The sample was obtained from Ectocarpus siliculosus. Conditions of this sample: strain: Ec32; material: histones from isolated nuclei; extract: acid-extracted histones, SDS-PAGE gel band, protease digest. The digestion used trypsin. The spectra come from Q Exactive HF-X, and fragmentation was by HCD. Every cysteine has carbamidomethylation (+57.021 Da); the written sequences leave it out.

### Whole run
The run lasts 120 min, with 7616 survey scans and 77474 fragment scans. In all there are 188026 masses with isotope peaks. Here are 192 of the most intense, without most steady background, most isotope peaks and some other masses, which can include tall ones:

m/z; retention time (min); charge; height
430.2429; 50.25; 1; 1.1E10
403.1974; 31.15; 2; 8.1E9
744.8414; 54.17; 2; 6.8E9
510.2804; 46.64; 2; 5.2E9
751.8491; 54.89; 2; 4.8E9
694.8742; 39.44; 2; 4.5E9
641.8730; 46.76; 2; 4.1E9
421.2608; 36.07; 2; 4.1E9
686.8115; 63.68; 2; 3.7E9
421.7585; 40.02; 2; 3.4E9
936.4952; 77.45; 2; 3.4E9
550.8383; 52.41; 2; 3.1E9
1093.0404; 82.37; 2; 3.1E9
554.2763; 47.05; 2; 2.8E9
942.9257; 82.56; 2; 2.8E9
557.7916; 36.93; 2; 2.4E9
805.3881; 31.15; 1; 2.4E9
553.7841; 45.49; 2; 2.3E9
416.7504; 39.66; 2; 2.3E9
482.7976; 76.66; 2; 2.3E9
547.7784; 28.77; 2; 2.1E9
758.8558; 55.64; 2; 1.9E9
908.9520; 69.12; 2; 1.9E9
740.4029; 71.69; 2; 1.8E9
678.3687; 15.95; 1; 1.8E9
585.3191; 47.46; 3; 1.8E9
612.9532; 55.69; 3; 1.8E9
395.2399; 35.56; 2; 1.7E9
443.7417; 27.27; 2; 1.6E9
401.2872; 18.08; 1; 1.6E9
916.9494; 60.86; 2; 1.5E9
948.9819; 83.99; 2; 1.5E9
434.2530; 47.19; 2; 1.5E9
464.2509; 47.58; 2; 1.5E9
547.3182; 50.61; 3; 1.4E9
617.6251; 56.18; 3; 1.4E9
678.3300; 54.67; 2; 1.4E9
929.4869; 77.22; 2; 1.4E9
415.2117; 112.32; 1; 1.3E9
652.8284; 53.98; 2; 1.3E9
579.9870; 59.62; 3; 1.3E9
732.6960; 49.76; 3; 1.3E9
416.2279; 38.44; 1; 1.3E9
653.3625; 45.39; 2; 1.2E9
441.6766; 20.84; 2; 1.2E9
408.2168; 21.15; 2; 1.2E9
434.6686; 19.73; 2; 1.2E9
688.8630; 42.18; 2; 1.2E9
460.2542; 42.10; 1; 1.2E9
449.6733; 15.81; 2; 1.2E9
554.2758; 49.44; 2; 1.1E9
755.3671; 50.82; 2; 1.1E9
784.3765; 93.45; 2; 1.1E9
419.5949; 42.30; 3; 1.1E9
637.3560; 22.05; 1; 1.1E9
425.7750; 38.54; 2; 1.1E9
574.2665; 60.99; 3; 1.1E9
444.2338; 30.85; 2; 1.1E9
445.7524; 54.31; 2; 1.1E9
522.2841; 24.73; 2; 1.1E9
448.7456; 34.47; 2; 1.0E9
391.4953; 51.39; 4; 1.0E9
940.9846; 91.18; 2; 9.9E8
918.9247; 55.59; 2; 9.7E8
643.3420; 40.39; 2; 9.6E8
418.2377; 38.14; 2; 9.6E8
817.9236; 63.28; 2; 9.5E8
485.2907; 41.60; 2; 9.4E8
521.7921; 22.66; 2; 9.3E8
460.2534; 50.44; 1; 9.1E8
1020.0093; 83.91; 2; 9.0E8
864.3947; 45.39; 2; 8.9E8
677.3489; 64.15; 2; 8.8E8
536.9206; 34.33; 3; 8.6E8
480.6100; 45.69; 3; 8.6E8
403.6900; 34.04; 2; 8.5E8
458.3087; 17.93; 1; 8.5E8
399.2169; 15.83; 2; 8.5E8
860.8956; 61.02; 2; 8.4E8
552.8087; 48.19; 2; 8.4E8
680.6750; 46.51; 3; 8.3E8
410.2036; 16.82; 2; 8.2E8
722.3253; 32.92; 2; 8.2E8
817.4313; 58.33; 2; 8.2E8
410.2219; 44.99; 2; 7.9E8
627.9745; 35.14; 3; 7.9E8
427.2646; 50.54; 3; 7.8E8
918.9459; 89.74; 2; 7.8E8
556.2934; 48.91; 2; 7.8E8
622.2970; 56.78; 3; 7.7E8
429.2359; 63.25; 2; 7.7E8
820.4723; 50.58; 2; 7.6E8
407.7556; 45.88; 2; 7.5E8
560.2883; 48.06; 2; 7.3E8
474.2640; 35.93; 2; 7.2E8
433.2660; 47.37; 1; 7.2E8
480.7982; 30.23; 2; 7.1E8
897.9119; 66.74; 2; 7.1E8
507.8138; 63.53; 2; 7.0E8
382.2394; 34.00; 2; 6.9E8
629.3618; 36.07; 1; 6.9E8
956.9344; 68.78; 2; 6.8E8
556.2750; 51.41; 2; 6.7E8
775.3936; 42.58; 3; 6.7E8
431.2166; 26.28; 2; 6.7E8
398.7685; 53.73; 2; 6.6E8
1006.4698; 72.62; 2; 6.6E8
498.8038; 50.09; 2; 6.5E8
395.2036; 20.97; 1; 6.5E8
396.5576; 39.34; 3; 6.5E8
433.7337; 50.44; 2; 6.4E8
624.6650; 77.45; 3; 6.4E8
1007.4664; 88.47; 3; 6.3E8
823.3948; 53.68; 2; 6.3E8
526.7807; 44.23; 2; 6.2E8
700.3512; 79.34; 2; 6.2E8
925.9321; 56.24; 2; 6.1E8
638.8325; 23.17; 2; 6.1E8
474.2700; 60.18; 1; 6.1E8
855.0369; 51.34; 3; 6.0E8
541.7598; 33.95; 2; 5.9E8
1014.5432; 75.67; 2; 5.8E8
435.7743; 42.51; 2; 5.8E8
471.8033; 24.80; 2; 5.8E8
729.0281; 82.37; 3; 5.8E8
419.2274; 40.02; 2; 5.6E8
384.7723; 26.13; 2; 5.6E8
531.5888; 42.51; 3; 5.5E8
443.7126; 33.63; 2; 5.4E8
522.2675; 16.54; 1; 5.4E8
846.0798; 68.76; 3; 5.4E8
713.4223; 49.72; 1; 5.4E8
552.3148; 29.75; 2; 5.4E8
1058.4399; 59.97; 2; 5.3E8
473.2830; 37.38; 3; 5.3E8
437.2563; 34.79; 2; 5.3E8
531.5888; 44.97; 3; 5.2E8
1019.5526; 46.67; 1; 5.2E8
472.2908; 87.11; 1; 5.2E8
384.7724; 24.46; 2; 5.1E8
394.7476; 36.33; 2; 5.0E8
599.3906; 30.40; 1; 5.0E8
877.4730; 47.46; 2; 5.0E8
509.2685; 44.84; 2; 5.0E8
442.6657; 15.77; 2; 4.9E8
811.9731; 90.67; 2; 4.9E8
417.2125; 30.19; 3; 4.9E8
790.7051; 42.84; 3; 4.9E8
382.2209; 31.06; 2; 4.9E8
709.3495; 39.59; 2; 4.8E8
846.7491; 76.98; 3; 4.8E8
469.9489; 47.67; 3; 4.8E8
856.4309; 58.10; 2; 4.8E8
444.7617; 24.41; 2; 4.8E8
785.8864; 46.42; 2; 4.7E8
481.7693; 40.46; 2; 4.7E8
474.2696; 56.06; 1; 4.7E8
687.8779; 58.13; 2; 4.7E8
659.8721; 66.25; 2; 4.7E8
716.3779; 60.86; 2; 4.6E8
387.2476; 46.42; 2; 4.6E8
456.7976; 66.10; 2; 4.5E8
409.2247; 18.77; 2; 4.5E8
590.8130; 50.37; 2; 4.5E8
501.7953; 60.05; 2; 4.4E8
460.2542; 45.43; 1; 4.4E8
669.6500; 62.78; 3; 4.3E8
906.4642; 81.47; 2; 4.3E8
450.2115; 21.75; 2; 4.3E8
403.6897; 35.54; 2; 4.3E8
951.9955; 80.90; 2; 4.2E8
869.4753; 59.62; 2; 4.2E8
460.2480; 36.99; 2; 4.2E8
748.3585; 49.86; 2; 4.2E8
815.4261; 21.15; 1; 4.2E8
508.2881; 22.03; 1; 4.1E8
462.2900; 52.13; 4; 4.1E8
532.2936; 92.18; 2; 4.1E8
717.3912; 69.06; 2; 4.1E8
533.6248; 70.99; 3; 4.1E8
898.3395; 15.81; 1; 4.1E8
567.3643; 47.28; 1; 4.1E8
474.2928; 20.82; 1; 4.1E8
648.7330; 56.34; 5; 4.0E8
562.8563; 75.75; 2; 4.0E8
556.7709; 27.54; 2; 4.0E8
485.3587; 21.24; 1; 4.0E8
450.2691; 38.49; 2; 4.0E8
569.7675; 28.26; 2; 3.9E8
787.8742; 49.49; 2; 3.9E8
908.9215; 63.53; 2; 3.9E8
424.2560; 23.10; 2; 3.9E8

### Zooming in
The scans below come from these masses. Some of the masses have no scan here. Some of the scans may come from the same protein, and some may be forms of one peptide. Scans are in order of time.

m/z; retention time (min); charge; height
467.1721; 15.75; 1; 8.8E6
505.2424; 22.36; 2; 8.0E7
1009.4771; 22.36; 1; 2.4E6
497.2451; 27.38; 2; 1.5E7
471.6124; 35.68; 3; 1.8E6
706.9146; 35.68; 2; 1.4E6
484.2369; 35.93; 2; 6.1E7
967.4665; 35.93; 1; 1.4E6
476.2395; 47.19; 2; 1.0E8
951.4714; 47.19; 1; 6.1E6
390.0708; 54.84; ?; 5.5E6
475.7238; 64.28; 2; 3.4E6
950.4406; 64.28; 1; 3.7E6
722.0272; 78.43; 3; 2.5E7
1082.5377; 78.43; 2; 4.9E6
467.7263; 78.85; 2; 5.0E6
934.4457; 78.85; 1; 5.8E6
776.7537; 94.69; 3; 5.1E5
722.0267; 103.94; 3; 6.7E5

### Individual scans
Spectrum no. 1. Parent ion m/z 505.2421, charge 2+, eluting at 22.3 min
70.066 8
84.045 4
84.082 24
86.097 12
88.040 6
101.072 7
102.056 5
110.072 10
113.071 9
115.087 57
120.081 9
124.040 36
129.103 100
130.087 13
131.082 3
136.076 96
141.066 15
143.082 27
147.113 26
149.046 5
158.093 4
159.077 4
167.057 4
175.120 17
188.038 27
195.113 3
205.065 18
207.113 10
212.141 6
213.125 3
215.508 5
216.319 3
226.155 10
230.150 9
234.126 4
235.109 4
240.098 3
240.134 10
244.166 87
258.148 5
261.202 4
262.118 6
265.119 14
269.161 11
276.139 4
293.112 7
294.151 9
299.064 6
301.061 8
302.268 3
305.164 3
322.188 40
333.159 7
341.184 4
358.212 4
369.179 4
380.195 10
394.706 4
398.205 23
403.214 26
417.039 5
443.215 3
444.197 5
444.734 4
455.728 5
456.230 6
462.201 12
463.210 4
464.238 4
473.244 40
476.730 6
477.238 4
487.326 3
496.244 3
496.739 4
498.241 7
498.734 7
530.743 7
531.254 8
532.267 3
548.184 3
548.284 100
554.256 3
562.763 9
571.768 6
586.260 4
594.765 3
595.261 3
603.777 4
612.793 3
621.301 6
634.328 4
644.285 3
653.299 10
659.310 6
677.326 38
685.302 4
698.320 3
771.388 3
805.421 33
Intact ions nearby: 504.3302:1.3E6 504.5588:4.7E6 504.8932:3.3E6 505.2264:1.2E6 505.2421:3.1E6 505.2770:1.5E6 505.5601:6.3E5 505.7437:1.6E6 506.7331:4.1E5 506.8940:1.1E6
Explained peaks: y1 +R 175.12, y2 +F 322.19, y4 +PE 548.28, y5 +E 677.33, y6 +K 805.42, y6^2+ 403.21, y7^2+ +M[+15.9949] 476.73, b2 +GM[+15.9949] 205.07, b3 +K 333.16, b4 +E 462.20, y1-NH3 158.09, y4-NH3 531.25, y5-H2O 659.31, y7-CH4SO^2+ 444.73, b2-CH4SO 141.07, b3-CH4SO 269.16, b4-CH4SO 398.21, a3 305.16, prec-CH4SO^2+ 473.24, immonium P 70.07, immonium E-H2O 84.05, immonium K-NH3 84.08, immonium E 102.06, immonium F 120.08
Candidates, best first:
- GM[+15.9949]KEPEFR [near certain]

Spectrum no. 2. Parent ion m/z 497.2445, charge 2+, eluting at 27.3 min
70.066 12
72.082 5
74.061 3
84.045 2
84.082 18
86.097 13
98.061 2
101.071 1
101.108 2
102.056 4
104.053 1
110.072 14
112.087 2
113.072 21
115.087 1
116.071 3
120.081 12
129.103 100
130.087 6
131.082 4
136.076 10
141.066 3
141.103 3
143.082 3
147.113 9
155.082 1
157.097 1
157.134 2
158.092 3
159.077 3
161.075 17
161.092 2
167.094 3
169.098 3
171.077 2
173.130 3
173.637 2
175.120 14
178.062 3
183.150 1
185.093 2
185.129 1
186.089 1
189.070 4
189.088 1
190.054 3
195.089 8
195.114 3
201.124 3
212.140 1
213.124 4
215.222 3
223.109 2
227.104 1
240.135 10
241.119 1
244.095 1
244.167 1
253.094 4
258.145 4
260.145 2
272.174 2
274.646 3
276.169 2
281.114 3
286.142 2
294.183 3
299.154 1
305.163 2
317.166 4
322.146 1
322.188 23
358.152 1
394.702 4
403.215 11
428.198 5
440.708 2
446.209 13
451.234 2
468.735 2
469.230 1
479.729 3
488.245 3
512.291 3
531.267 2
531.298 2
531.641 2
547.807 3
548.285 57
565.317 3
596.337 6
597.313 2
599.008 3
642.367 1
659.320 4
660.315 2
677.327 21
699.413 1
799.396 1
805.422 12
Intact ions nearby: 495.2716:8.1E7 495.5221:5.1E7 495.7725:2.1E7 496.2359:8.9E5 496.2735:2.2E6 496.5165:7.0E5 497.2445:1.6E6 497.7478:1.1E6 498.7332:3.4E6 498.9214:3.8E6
Compared with scan 1, this peptide measures about 16.00 Da lighter. Recurring here: scan 1's y1, y2, y4, y5, y6 and y6^2+. Moved by the same mass, divided by the ion's charge: scan 1's b2 to 189.07, b3 to 317.17, b4 to 446.21, y7^2+ to 468.74.
Explained peaks: y1 +R 175.12, y2 +F 322.19, y3 +E 451.23, y4 +P 548.29, y4^2+ 274.65, y5 +E 677.33, y6 +K 805.42, y6^2+ 403.22, y7^2+ +M 468.74, b2 +GM 189.07, b3 +K 317.17, b4 +E 446.21, y1-NH3 158.09, y2-NH3 305.16, y5-H2O 659.32, y6-NH3^2+ 394.70, b3-H2O 299.15, b4-H2O 428.20, a2 161.08, prec-H2O^2+ 488.25, immonium P 70.07, immonium E-H2O 84.05, immonium K-NH3 84.08, immonium K 101.11, immonium E 102.06, immonium M 104.05, immonium R-NH3 112.09, immonium F 120.08
Candidates, best first:
- GMKEPEFR [near certain]

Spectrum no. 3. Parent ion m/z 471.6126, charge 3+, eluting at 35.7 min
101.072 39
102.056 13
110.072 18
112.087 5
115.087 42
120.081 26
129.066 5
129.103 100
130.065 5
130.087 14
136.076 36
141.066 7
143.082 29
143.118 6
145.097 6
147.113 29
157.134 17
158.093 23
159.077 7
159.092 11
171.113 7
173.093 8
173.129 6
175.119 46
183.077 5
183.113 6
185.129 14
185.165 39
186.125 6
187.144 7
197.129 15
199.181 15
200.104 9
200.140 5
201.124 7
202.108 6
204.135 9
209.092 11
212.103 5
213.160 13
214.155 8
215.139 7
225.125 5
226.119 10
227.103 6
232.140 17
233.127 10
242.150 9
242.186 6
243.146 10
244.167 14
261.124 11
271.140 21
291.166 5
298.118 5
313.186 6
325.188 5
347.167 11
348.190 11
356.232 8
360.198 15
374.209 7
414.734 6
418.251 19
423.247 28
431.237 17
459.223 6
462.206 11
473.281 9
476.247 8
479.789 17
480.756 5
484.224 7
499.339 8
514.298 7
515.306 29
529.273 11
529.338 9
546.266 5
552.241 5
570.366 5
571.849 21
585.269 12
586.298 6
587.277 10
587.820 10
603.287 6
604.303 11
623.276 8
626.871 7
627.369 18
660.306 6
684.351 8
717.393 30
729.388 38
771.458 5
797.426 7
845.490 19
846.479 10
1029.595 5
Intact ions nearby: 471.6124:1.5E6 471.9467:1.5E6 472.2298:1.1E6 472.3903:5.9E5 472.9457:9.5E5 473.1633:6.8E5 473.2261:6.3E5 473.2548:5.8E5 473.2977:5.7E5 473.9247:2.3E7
Explained peaks: y1 +K 147.11, y2 +G 204.14, y3 +S 291.17, y4 +G 348.19, y5 +Q 476.25, y6 +Q 604.30, y7 +I 717.39, y8 +K 845.49, y8^2+ 423.25, y9^2+ +I 479.79, y10 +A 1029.60, y10^2+ 515.31, y11^2+ +L 571.85, b2 +AA 143.08, b3 +Q 271.14, y1-H2O 129.10, y1-NH3 130.09, y2-H2O 186.13, y5-NH3 459.22, y6-H2O 586.30, y6-NH3 587.28, y8-NH3^2+ 414.73, y12-H2O^2+ 626.87, y12-NH3^2+ 627.37, a2 115.09, a3 243.15, internal AQL 313.19, immonium Q 101.07
Candidates, best first:
- AAQLAIKIQQGSGK [near certain]
Looks chimeric with: NKIPYLVTHDGR, charge 3, m/z 471.59; its peaks: y1 175.12, y2 232.14, y3 347.17, b3 356.23, y4 484.22, y7 797.43

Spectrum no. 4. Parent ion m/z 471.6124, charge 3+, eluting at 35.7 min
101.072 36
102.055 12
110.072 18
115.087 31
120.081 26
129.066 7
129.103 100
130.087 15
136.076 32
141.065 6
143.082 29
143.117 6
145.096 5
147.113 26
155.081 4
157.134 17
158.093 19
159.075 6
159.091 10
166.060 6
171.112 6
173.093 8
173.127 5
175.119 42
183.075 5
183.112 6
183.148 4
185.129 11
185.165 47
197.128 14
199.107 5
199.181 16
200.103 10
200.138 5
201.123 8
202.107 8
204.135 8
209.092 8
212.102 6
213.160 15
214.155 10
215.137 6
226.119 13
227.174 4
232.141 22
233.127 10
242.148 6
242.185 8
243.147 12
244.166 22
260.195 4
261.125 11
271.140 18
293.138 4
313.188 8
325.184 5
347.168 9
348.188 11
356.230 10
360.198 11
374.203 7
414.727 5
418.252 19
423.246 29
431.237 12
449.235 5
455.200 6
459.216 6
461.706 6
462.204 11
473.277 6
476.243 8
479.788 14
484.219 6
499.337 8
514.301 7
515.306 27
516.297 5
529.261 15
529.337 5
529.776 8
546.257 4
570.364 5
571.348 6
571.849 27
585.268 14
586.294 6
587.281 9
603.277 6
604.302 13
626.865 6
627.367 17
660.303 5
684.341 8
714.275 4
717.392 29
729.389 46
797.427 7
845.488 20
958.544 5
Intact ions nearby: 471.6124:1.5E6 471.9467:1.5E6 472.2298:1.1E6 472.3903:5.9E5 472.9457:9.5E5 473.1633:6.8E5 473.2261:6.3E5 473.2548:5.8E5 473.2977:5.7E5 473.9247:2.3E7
Same precursor as scan 3 and at about the same time. Recurring here: scan 3's y5, y6, y7, y8, y8^2+, y9^2+, y10^2+ and y11^2+.
Explained peaks: y1 +K 147.11, y2 +G 204.14, y4 +GS 348.19, y5 +Q 476.24, y6 +Q 604.30, y7 +I 717.39, y8 +K 845.49, y8^2+ 423.25, y9^2+ +I 479.79, y10^2+ +A 515.31, y11^2+ +L 571.85, b2 +AA 143.08, b3 +Q 271.14, y1-H2O 129.10, y1-NH3 130.09, y5-NH3 459.22, y6-H2O 586.29, y6-NH3 587.28, y12-NH3^2+ 627.37, a2 115.09, a3 243.15, internal AQL 313.19, immonium Q 101.07
Candidates, best first:
- AAQLAIKIQQGSGK [near certain]
Looks chimeric with: NKIPYLVTHDGR, charge 3, m/z 471.59; its peaks: y1 175.12, y2 232.14, y3 347.17, b3 356.23, y6 684.34, y7 797.43

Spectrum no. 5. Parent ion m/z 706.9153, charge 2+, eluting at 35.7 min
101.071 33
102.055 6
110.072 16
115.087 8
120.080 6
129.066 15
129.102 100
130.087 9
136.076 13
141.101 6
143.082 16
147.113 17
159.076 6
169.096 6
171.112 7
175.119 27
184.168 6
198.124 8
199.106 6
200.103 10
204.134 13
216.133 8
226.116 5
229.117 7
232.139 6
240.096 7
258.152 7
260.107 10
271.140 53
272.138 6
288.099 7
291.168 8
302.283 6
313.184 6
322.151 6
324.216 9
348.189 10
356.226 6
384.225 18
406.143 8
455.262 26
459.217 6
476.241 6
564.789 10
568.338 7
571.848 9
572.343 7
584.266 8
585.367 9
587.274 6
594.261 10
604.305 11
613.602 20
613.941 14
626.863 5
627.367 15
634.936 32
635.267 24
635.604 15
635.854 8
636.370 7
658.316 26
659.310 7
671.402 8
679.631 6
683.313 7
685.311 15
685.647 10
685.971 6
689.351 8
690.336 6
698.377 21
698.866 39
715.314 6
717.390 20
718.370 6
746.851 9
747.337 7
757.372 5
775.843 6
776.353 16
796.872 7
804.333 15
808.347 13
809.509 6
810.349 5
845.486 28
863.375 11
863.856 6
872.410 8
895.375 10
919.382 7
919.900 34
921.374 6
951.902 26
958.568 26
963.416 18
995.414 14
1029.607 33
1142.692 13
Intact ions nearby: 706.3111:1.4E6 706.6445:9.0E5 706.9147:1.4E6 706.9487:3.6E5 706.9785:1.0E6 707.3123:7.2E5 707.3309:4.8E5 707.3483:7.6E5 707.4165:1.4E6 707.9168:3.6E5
Same neutral mass as scan 3, in a different charge state and at about the same time. The peaks in common include that scan's y2, y3, y4, y6, y7, y8, y10 and y11^2+.
Explained peaks: y1 +K 147.11, y2 +G 204.13, y3 +S 291.17, y4 +G 348.19, y6 +QQ 604.31, y7 +I 717.39, y8 +K 845.49, y9 +I 958.57, y10 +A 1029.61, y11 +L 1142.69, y11^2+ 571.85, y13^2+ +AQ 671.40, b2 +AA 143.08, b3 +Q 271.14, b4 +L 384.23, b5 +A 455.26, y1-H2O 129.10, y1-NH3 130.09, y5-NH3 459.22, y6-NH3 587.27, y12-NH3^2+ 627.37, a2 115.09, immonium Q 101.07
Candidates, best first:
- AAQLAIKIQQGSGK [near certain]

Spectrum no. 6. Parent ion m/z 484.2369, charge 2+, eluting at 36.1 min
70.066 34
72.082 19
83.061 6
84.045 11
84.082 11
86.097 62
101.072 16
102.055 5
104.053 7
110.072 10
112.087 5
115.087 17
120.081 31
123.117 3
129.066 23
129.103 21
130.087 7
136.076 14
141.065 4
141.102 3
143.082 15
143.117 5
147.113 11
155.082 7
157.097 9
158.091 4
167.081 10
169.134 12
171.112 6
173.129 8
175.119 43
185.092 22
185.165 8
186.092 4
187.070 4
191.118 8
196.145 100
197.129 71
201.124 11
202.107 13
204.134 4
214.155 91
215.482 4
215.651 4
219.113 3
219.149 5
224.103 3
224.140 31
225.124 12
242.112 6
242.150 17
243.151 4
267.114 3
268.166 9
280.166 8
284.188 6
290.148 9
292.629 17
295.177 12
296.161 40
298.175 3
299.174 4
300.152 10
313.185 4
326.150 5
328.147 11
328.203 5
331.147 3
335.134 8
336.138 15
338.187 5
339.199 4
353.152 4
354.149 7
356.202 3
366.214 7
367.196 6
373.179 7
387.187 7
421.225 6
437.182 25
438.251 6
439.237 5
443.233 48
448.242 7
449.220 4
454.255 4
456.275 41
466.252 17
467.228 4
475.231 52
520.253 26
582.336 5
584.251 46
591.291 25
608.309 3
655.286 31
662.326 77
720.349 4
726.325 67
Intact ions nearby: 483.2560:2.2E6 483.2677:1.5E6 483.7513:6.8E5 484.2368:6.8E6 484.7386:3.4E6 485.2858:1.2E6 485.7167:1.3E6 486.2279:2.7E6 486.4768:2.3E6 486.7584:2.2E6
Explained peaks: y1 +R 175.12, y2 +D 290.15, y3 +M[+15.9949] 437.18, y4 +F 584.25, y4^2+ 292.63, y5 +A 655.29, y5^2+ 328.15, y6 +A 726.33, b2 +QI 242.15, b3 +A 313.19, y1-NH3 158.09, y4-CH4SO 520.25, y5-CH4SO 591.29, y6-CH4SO 662.33, b2-H2O 224.14, b2-NH3 225.12, b3-H2O 295.18, b3-NH3 296.16, b4-H2O 366.21, b4-NH3 367.20, a1 101.07, a2 214.16, prec-H2O^2+ 475.23, internal AA-CO 115.09, internal AA 143.08, internal AF-CO 191.12, internal AF 219.11, immonium Q-NH3 84.05, immonium L/I 86.10, immonium M 104.05, immonium R-NH3 112.09, immonium F 120.08
Candidates, best first:
- QIAAFM[+15.9949]DR [near certain]

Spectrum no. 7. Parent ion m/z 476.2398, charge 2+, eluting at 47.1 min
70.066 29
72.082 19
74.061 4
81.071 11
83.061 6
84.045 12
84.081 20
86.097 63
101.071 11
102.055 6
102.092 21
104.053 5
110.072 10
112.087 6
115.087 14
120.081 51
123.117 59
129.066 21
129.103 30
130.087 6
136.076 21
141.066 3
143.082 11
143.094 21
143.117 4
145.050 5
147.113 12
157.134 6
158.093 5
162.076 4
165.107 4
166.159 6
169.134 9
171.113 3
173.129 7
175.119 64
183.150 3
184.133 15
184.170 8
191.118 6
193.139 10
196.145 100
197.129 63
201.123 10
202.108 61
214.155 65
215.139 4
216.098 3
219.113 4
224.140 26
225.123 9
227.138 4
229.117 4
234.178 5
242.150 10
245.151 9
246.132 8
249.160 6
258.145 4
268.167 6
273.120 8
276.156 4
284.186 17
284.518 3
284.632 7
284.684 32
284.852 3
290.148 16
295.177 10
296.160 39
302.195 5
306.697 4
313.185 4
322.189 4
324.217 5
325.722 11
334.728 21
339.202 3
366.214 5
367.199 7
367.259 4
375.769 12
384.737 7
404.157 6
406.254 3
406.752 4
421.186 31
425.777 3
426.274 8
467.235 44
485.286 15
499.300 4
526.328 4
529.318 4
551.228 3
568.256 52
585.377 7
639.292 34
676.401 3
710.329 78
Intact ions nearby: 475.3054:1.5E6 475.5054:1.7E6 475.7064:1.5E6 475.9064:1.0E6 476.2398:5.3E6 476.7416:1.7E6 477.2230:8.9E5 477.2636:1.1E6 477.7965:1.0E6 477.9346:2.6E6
Against scan 6, this peptide measures about 15.99 Da lighter. Shared peaks include that scan's b2, b3, y1 and y2. Shifted by that mass, divided by the ion's charge: that scan's y3 to 421.19, y4 to 568.26, y4^2+ to 284.63, y5 to 639.29, y6 to 710.33.
Explained peaks: y1 +R 175.12, y2 +D 290.15, y3 +M 421.19, y4 +F 568.26, y4^2+ 284.63, y5 +A 639.29, y6 +A 710.33, b2 +QI 242.15, b3 +A 313.19, y1-NH3 158.09, y2-NH3 273.12, y3-NH3 404.16, y4-NH3 551.23, b2-H2O 224.14, b2-NH3 225.12, b3-H2O 295.18, b3-NH3 296.16, b4-H2O 366.21, b4-NH3 367.20, a1 101.07, a2 214.16, prec-H2O^2+ 467.24, internal AA-CO 115.09, internal AA 143.08, internal AF-CO 191.12, internal AF 219.11, immonium Q-NH3 84.05, immonium L/I 86.10, immonium M 104.05, immonium R-NH3 112.09, immonium F 120.08
Candidates, best first:
- QIAAFMDR [near certain]

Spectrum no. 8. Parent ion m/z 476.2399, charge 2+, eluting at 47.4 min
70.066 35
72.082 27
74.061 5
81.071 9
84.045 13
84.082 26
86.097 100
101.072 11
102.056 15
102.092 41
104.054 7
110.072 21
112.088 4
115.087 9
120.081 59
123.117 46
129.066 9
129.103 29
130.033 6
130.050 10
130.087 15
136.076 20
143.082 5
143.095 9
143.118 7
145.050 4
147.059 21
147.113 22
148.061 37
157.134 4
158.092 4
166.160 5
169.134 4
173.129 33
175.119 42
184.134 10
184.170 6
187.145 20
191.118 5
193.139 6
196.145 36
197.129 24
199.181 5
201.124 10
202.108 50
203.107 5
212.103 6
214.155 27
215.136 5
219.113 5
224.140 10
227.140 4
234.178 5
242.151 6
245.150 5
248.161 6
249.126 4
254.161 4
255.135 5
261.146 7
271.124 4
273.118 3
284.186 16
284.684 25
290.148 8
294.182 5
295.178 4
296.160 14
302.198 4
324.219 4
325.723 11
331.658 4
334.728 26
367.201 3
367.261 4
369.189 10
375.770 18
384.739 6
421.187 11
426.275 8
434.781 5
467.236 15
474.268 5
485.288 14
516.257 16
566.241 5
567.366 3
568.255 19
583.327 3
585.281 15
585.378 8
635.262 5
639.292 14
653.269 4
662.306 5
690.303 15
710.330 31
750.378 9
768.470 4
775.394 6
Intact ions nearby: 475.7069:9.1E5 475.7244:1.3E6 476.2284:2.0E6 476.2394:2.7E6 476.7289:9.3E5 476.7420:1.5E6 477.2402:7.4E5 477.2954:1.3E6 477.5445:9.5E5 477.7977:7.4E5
The same precursor as scan 7 and at about the same time. Recurring here: scan 7's b2, y1, y2, y3, y4, y5 and y6.
Explained peaks: y1 +R 175.12, y2 +D 290.15, y3 +M 421.19, y4 +F 568.26, y5 +A 639.29, y6 +A 710.33, b2 +QI 242.15, y1-NH3 158.09, y2-NH3 273.12, b2-H2O 224.14, b3-H2O 295.18, b3-NH3 296.16, b4-NH3 367.20, a1 101.07, a2 214.16, prec-H2O^2+ 467.24, immonium Q-NH3 84.05, immonium L/I 86.10, immonium M 104.05, immonium R-NH3 112.09, immonium F 120.08
Candidates, best first:
- QIAAFMDR [near certain]

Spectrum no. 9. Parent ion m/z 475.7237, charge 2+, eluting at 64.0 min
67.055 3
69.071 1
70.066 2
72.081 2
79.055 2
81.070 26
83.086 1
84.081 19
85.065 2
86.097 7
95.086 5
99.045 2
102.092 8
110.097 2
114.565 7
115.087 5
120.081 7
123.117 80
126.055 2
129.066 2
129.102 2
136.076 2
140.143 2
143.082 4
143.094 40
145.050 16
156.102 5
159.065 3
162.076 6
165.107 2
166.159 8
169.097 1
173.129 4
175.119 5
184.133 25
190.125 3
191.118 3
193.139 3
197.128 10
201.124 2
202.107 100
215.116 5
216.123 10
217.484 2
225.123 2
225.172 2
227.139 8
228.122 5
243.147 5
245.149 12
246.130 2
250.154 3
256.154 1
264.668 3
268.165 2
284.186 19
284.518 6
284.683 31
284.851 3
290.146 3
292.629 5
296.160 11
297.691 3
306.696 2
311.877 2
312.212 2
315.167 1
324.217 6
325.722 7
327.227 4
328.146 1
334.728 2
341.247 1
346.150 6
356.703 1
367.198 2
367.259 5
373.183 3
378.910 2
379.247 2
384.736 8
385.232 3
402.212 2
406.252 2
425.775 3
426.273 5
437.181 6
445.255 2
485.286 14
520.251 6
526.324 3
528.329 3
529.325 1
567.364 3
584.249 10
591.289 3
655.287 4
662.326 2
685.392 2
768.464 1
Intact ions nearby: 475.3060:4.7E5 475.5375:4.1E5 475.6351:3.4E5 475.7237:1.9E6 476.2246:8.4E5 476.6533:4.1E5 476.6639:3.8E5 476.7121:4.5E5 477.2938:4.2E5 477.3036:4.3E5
Compared with scan 6, the neutral mass is about 17.03 Da lighter. The peaks in common include scan 6's y1, y2, y3, y4, y4^2+, y5 and y5^2+. Moved by the same mass: scan 6's b2 to 225.12, b3 to 296.16.
Explained peaks: y1 +R 175.12, y2 +D 290.15, y3 +M[+15.9949] 437.18, y4 +F 584.25, y4^2+ 292.63, y5 +A 655.29, y5^2+ 328.15, b2 +[-17.0265]-QI 225.12, b3 +A 296.16, b4 +A 367.20, y3-CH4SO 373.18, y4-CH4SO 520.25, y5-CH4SO 591.29, y6-CH4SO 662.33, a2 197.13, a3 268.17, immonium L/I 86.10, immonium F 120.08
Candidates, best first:
- [-17.0265]-QIAAFM[+15.9949]DR [very likely]

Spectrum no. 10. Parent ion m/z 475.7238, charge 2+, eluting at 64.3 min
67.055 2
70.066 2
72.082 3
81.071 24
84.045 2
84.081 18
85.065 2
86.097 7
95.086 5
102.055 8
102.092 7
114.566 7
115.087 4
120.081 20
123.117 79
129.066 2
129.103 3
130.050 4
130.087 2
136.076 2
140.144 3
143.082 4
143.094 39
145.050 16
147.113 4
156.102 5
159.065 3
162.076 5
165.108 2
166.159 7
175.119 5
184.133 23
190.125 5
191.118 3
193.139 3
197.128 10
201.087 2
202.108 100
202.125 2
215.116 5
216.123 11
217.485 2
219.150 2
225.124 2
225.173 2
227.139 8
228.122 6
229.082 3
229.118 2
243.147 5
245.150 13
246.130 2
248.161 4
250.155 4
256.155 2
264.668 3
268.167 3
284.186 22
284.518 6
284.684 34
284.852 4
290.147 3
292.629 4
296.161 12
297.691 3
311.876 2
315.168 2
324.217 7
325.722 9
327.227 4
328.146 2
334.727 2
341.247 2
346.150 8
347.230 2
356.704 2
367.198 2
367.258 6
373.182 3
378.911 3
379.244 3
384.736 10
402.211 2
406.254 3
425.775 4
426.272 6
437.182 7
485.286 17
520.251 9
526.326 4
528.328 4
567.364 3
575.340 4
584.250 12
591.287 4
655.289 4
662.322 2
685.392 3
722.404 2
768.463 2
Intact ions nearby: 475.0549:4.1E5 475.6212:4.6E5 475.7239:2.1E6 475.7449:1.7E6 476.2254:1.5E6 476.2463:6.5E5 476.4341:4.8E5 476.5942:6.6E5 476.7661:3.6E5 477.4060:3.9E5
The same precursor as scan 9 and at about the same time. Shared peaks include scan 9's b4, y1, y2, y3, y4, y4^2+, y5 and y5^2+.
Explained peaks: y1 +R 175.12, y2 +D 290.15, y3 +M[+15.9949] 437.18, y4 +F 584.25, y4^2+ 292.63, y5 +A 655.29, y5^2+ 328.15, b2 +[-17.0265]-QI 225.12, b3 +A 296.16, b4 +A 367.20, y3-CH4SO 373.18, y4-CH4SO 520.25, y5-CH4SO 591.29, y6-CH4SO 662.32, a1 84.05, a2 197.13, a3 268.17, immonium L/I 86.10, immonium F 120.08
Candidates, best first:
- [-17.0265]-QIAAFM[+15.9949]DR [very likely]

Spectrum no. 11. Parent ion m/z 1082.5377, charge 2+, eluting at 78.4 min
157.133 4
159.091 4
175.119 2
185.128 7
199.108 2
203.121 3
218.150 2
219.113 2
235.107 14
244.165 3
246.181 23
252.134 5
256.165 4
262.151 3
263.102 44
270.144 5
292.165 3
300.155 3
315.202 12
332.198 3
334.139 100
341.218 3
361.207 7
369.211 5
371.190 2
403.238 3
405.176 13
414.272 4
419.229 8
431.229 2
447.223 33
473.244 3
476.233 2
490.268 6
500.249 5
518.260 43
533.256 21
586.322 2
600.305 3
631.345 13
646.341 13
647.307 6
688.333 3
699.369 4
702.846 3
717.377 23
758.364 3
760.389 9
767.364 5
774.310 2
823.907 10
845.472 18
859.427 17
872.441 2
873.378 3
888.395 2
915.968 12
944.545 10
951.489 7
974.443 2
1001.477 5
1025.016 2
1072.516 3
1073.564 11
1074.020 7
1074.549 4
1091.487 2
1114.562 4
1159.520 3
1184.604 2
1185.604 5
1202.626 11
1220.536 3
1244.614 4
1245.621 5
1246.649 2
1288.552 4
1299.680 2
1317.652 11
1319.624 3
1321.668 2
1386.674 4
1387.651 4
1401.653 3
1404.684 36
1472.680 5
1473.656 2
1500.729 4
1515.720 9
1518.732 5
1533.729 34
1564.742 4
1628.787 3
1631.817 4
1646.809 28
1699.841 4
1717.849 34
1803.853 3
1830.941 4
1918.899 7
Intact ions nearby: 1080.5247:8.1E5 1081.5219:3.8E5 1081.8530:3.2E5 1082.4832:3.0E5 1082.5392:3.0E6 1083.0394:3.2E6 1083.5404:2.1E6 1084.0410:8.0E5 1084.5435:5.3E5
Explained peaks: y2 +VK 246.18, y3 +D 361.21, y4 +D 476.23, y5 +G 533.26, y6 +L 646.34, y7 +A 717.38, y8 +K 845.47, y9 +V 944.55, y11 +EE 1202.63, y12 +D 1317.65, y13 +S 1404.68, y13^2+ 702.85, y14 +E 1533.73, y14^2+ 767.36, y15 +L 1646.81, y15^2+ 823.91, y16 +A 1717.85, y16^2+ 859.43, y17 +I 1830.94, y17^2+ 915.97, y18^2+ +A 951.49, y19^2+ +F 1025.02, b2 +DF 263.10, b3 +A 334.14, b4 +I 447.22, b5 +A 518.26, b6 +L 631.35, b7 +E 760.39, b10 +SDE 1091.49, b11 +E 1220.54, b14 +VKA 1518.73, b15 +L 1631.82, b17 +GD 1803.85, b18 +D 1918.90, y7-H2O 699.37, y11-H2O 1184.60, y11-NH3 1185.60, y13-H2O 1386.67, y13-NH3 1387.65, y14-H2O 1515.72, y14-H2O^2+ 758.36, y15-H2O 1628.79, y16-H2O 1699.84, b5-H2O 500.25, b14-H2O 1500.73, a2 235.11, a4 419.23, a5 490.27, prec-NH3^2+ 1074.02, internal AI-CO 157.13, internal AI 185.13, internal FA 219.11, internal AIA 256.17, internal FAI 332.20
Candidates, best first:
- DFAIALESDEEVKALGDDVK [near certain]

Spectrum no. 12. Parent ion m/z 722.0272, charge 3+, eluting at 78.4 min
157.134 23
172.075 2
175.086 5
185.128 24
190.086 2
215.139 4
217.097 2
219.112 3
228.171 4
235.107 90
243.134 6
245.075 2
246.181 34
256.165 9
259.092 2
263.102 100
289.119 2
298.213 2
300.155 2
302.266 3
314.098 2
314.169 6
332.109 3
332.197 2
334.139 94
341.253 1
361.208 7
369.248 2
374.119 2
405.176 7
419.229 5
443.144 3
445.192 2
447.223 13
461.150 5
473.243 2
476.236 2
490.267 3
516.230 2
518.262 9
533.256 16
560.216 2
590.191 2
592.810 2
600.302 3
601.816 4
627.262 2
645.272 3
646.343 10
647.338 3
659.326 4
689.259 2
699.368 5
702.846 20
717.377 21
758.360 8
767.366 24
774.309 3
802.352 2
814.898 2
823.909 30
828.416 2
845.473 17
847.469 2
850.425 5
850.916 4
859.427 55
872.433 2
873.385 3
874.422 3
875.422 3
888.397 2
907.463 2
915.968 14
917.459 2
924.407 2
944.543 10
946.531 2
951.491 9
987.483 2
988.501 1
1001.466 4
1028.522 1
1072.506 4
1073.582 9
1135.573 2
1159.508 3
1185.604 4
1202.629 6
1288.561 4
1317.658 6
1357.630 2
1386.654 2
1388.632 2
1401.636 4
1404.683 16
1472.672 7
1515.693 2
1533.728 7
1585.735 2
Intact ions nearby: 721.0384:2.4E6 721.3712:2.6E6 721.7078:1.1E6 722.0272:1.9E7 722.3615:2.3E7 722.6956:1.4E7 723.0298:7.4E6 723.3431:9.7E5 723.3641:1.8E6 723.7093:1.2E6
The same neutral mass as scan 11, in a different charge state and at about the same time. Shared peaks include that scan's y13, y13^2+, y14, y14^2+, y15^2+, y16^2+, y17^2+ and y18^2+.
Explained peaks: y2 +VK 246.18, y3 +D 361.21, y4 +D 476.24, y5 +G 533.26, y6 +L 646.34, y7 +A 717.38, y8 +K 845.47, y9 +V 944.54, y10 +E 1073.58, y11 +E 1202.63, y11^2+ 601.82, y12 +D 1317.66, y12^2+ 659.33, y13 +S 1404.68, y13^2+ 702.85, y14 +E 1533.73, y14^2+ 767.37, y15^2+ +L 823.91, y16^2+ +A 859.43, y17^2+ +I 915.97, y18^2+ +A 951.49, b2 +DF 263.10, b3 +A 334.14, b4 +I 447.22, b5 +A 518.26, y2-H2O 228.17, y5-NH3 516.23, y7-H2O 699.37, y11-NH3 1185.60, y11-H2O^2+ 592.81, y14-H2O^2+ 758.36, y15-H2O^2+ 814.90, y16-H2O^2+ 850.43, y16-NH3^2+ 850.92, y17-NH3^2+ 907.46, a2 235.11, a4 419.23, a5 490.27, internal AI-CO 157.13, internal AI 185.13, internal LE-CO 215.14, internal FA 219.11, internal LE 243.13, internal DE 245.08, internal AIA 256.17, internal EE 259.09, internal IAL 298.21, internal ESD-H2O 314.10, internal ALE 314.17, internal ESD 332.11, internal FAI 332.20, internal AIAL 369.25, internal DEE 374.12, internal LESD 445.19, internal ESDE 461.15
Candidates, best first:
- DFAIALESDEEVKALGDDVK [near certain]

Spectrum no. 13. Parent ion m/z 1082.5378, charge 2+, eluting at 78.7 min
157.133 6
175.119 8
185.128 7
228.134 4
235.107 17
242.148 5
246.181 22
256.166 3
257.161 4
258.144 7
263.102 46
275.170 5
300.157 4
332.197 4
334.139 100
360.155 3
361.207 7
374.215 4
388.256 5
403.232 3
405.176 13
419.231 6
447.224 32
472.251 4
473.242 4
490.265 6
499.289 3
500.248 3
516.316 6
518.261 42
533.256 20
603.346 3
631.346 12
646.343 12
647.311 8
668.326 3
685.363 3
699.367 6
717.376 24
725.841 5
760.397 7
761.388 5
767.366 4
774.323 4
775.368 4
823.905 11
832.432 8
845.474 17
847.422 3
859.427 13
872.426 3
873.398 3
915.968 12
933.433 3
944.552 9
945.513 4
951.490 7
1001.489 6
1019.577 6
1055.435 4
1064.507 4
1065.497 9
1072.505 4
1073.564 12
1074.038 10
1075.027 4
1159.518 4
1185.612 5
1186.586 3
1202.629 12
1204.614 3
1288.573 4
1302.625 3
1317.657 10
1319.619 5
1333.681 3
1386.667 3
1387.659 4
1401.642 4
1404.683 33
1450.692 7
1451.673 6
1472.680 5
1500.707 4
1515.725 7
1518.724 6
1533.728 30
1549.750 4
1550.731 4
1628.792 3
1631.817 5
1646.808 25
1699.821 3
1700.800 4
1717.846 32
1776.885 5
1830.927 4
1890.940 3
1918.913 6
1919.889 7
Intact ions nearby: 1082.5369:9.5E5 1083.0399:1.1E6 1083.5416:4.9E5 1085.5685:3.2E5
The same precursor as scan 11 and at about the same time. The peaks in common include scan 11's y14^2+, y15, y15^2+, y16, y16^2+, y17, y17^2+ and y18^2+.
Explained peaks: y2 +VK 246.18, y3 +D 361.21, y5 +GD 533.26, y6 +L 646.34, y7 +A 717.38, y8 +K 845.47, y11 +EEV 1202.63, y12 +D 1317.66, y13 +S 1404.68, y14 +E 1533.73, y14^2+ 767.37, y15 +L 1646.81, y15^2+ 823.91, y16 +A 1717.85, y16^2+ 859.43, y17 +I 1830.93, y17^2+ 915.97, y18^2+ +A 951.49, b2 +DF 263.10, b3 +A 334.14, b4 +I 447.22, b5 +A 518.26, b6 +L 631.35, b8 +ES 847.42, b14 1518.72, b15 +L 1631.82, y7-H2O 699.37, y11-NH3 1185.61, y13-H2O 1386.67, y13-NH3 1387.66, y14-H2O 1515.73, y15-H2O 1628.79, y16-H2O 1699.82, b5-H2O 500.25, b14-H2O 1500.71, a2 235.11, a4 419.23, a5 490.27, a6 603.35, internal AI-CO 157.13, internal AI 185.13, internal ALG 242.15, internal AIA 256.17, internal FAI 332.20, internal FAIA 403.23
Candidates, best first:
- DFAIALESDEEVKALGDDVK [near certain]

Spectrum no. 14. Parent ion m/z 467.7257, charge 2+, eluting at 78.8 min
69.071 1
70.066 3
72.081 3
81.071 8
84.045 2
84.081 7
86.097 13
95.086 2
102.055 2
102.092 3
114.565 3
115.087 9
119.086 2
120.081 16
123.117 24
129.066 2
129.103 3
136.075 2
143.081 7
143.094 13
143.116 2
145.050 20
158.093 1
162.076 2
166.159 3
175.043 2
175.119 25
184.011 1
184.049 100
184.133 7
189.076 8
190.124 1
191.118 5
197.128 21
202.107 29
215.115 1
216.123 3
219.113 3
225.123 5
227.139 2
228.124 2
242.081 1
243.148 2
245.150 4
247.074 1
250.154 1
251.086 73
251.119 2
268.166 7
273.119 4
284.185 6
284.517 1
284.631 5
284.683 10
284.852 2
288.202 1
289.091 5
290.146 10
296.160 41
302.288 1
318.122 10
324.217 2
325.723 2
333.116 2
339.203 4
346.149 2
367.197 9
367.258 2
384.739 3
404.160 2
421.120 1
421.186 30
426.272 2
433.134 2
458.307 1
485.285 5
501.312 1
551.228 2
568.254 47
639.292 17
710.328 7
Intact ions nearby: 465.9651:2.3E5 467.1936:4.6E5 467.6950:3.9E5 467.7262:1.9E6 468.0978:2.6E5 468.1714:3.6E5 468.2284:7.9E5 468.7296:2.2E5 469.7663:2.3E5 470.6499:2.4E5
Against scan 9, this peptide measures about 16.00 Da lighter. Recurring here: that scan's b2, b3, b4, y1 and y2. Shifted by that mass, divided by the ion's charge: that scan's y3 to 421.19, y4 to 568.25, y4^2+ to 284.63, y5 to 639.29.
Explained peaks: y1 +R 175.12, y2 +D 290.15, y3 +M 421.19, y4 +F 568.25, y4^2+ 284.63, y5 +A 639.29, y6 +A 710.33, b2 +[-17.0265]-QI 225.12, b3 +A 296.16, b4 +A 367.20, y1-NH3 158.09, y2-NH3 273.12, y3-NH3 404.16, y4-NH3 551.23, a1 84.05, a2 197.13, a3 268.17, a4 339.20, immonium L/I 86.10, immonium F 120.08
Candidates, best first:
- [-17.0265]-QIAAFMDR [near certain]

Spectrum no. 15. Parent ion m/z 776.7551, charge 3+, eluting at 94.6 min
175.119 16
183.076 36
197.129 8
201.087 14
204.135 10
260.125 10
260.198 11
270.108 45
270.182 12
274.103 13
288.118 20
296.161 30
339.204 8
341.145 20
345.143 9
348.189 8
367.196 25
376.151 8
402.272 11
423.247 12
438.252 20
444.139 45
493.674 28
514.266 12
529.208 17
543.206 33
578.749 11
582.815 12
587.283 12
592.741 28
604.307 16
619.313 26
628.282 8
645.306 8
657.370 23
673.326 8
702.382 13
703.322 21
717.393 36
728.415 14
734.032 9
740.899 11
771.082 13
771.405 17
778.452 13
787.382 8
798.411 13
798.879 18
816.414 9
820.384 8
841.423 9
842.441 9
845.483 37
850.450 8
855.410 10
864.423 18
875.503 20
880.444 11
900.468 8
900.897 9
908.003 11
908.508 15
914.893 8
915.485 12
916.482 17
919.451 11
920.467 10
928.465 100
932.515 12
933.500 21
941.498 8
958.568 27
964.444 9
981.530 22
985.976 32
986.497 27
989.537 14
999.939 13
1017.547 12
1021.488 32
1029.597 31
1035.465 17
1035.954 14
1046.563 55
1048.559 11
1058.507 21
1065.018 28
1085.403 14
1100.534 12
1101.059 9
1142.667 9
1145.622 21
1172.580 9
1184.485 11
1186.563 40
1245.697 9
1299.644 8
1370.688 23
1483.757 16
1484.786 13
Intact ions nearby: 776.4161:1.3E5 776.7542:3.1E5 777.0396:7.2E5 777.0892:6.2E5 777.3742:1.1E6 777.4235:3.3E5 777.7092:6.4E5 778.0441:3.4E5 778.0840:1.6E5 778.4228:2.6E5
Compared with scan 14, this peptide measures about 1393.81 Da heavier. The peaks in common include that scan's b3 and b4. Moved by the same mass, divided by the ion's charge: that scan's y4^2+ to 981.53 (y18^2+ here).
Explained peaks: y2 +GK 204.14, y4 +GS 348.19, y6 +QQ 604.31, y7 +I 717.39, y8 +K 845.48, y8^2+ 423.25, y9 +I 958.57, y10 +A 1029.60, y11 +L 1142.67, y17^2+ 908.00, y18^2+ +F 981.53, b3 +[-17.0265]-QIA 296.16, b4 +A 367.20, b5 +F 514.27, b6 +M 645.31, b10 1058.51, b11 +Q 1186.56, b12 +L 1299.64, b13 +A 1370.69, b14 +I 1483.76, y6-NH3 587.28, b6-NH3 628.28, a2 197.13, a4 339.20, prec-NH3^3+ 771.08, y17^2+ isotope 908.51
Candidates, best first:
- [-17.0265]-QIAAFMDRAAQLAIKIQQGSGK [near certain]

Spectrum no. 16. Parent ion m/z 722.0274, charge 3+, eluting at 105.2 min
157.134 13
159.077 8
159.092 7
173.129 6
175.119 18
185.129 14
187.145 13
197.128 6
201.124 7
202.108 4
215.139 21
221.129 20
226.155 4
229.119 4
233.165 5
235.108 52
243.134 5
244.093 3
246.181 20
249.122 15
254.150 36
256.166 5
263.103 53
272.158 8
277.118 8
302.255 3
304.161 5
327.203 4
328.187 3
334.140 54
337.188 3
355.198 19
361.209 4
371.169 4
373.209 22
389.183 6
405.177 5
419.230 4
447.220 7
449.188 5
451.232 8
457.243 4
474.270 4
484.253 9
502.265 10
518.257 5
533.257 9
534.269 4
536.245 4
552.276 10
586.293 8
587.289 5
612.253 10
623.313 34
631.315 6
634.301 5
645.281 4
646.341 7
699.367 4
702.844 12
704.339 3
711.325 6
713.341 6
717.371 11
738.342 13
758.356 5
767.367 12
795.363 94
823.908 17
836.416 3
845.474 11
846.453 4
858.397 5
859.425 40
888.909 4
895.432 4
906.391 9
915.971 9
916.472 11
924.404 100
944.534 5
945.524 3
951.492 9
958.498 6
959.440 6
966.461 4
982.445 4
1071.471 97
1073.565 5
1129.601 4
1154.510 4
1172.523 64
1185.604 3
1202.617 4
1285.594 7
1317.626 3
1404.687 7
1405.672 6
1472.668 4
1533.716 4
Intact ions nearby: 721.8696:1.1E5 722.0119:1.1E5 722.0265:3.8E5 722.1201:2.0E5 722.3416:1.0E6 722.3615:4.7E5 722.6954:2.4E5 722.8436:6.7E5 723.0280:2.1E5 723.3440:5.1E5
The same neutral mass as scan 11, at another charge, but 27 min later. The peaks in common include scan 11's y13, y13^2+, y14, y14^2+, y15^2+, y16^2+, y17^2+ and y18^2+.
Explained peaks: y2 +VK 246.18, y3 +D 361.21, y5 +GD 533.26, y6 +L 646.34, y7 +A 717.37, y8 +K 845.47, y9 +V 944.53, y11 +EE 1202.62, y13 +SD 1404.69, y13^2+ 702.84, y14 +E 1533.72, y14^2+ 767.37, y15^2+ +L 823.91, y16^2+ +A 859.43, y17^2+ +I 915.97, y18^2+ +A 951.49, b2 +DF 263.10, b3 +A 334.14, b4 +I 447.22, b5 +A 518.26, y7-H2O 699.37, y11-NH3 1185.60, y14-H2O^2+ 758.36, b16-NH3^2+ 836.42, a2 235.11, a4 419.23, internal AIA 256.17, y17^2+ isotope 916.47
Candidates, best first:
- DFAIALESDEEVKALGDDVK [near certain]
Looks chimeric with: GTLTFEGDATFER, charge 2, m/z 722.34; its peaks: b2 159.08, y1 175.12, b3 272.16, y2 304.16, b4 373.21, y3 451.23, y4 552.28, y5 623.31, y6 738.34, y7 795.36, y8 924.40, y9 1071.47, y10 1172.52

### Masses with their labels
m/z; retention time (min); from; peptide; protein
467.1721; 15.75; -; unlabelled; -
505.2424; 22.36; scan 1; GM[+15.9949]KEPEFR; SHMT2
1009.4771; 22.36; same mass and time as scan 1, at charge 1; GM[+15.9949]KEPEFR; SHMT2
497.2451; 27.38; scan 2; GMKEPEFR; SHMT2
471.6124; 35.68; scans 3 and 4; AAQLAIKIQQGSGK; SHMT2
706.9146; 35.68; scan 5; AAQLAIKIQQGSGK; SHMT2
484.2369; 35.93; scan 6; QIAAFM[+15.9949]DR; SHMT2
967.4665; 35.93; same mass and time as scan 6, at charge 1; QIAAFM[+15.9949]DR; SHMT2
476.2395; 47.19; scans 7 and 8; QIAAFMDR; SHMT2
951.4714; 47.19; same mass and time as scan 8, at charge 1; QIAAFMDR; SHMT2
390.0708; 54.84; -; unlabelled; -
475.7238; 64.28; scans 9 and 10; [-17.0265]-QIAAFM[+15.9949]DR; SHMT2
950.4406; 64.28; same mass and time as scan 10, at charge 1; [-17.0265]-QIAAFM[+15.9949]DR; SHMT2
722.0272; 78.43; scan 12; DFAIALESDEEVKALGDDVK; SHMT2
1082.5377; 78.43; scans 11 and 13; DFAIALESDEEVKALGDDVK; SHMT2
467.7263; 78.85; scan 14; [-17.0265]-QIAAFMDR; SHMT2
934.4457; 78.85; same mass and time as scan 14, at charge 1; [-17.0265]-QIAAFMDR; SHMT2
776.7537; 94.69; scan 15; [-17.0265]-QIAAFMDRAAQLAIKIQQGSGK; SHMT2
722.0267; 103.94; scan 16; DFAIALESDEEVKALGDDVK; SHMT2

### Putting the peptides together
- Scans 1, 2, 3, 4, 5, 6, 7, 8, 9, 10, 11, 12, 13, 14, 15 and 16: 5 peptides of Serine hydroxymethyltransferase (SHMT2, D8LFD6). These scans cover residues 396-425 and 429-448 of its 471 residues.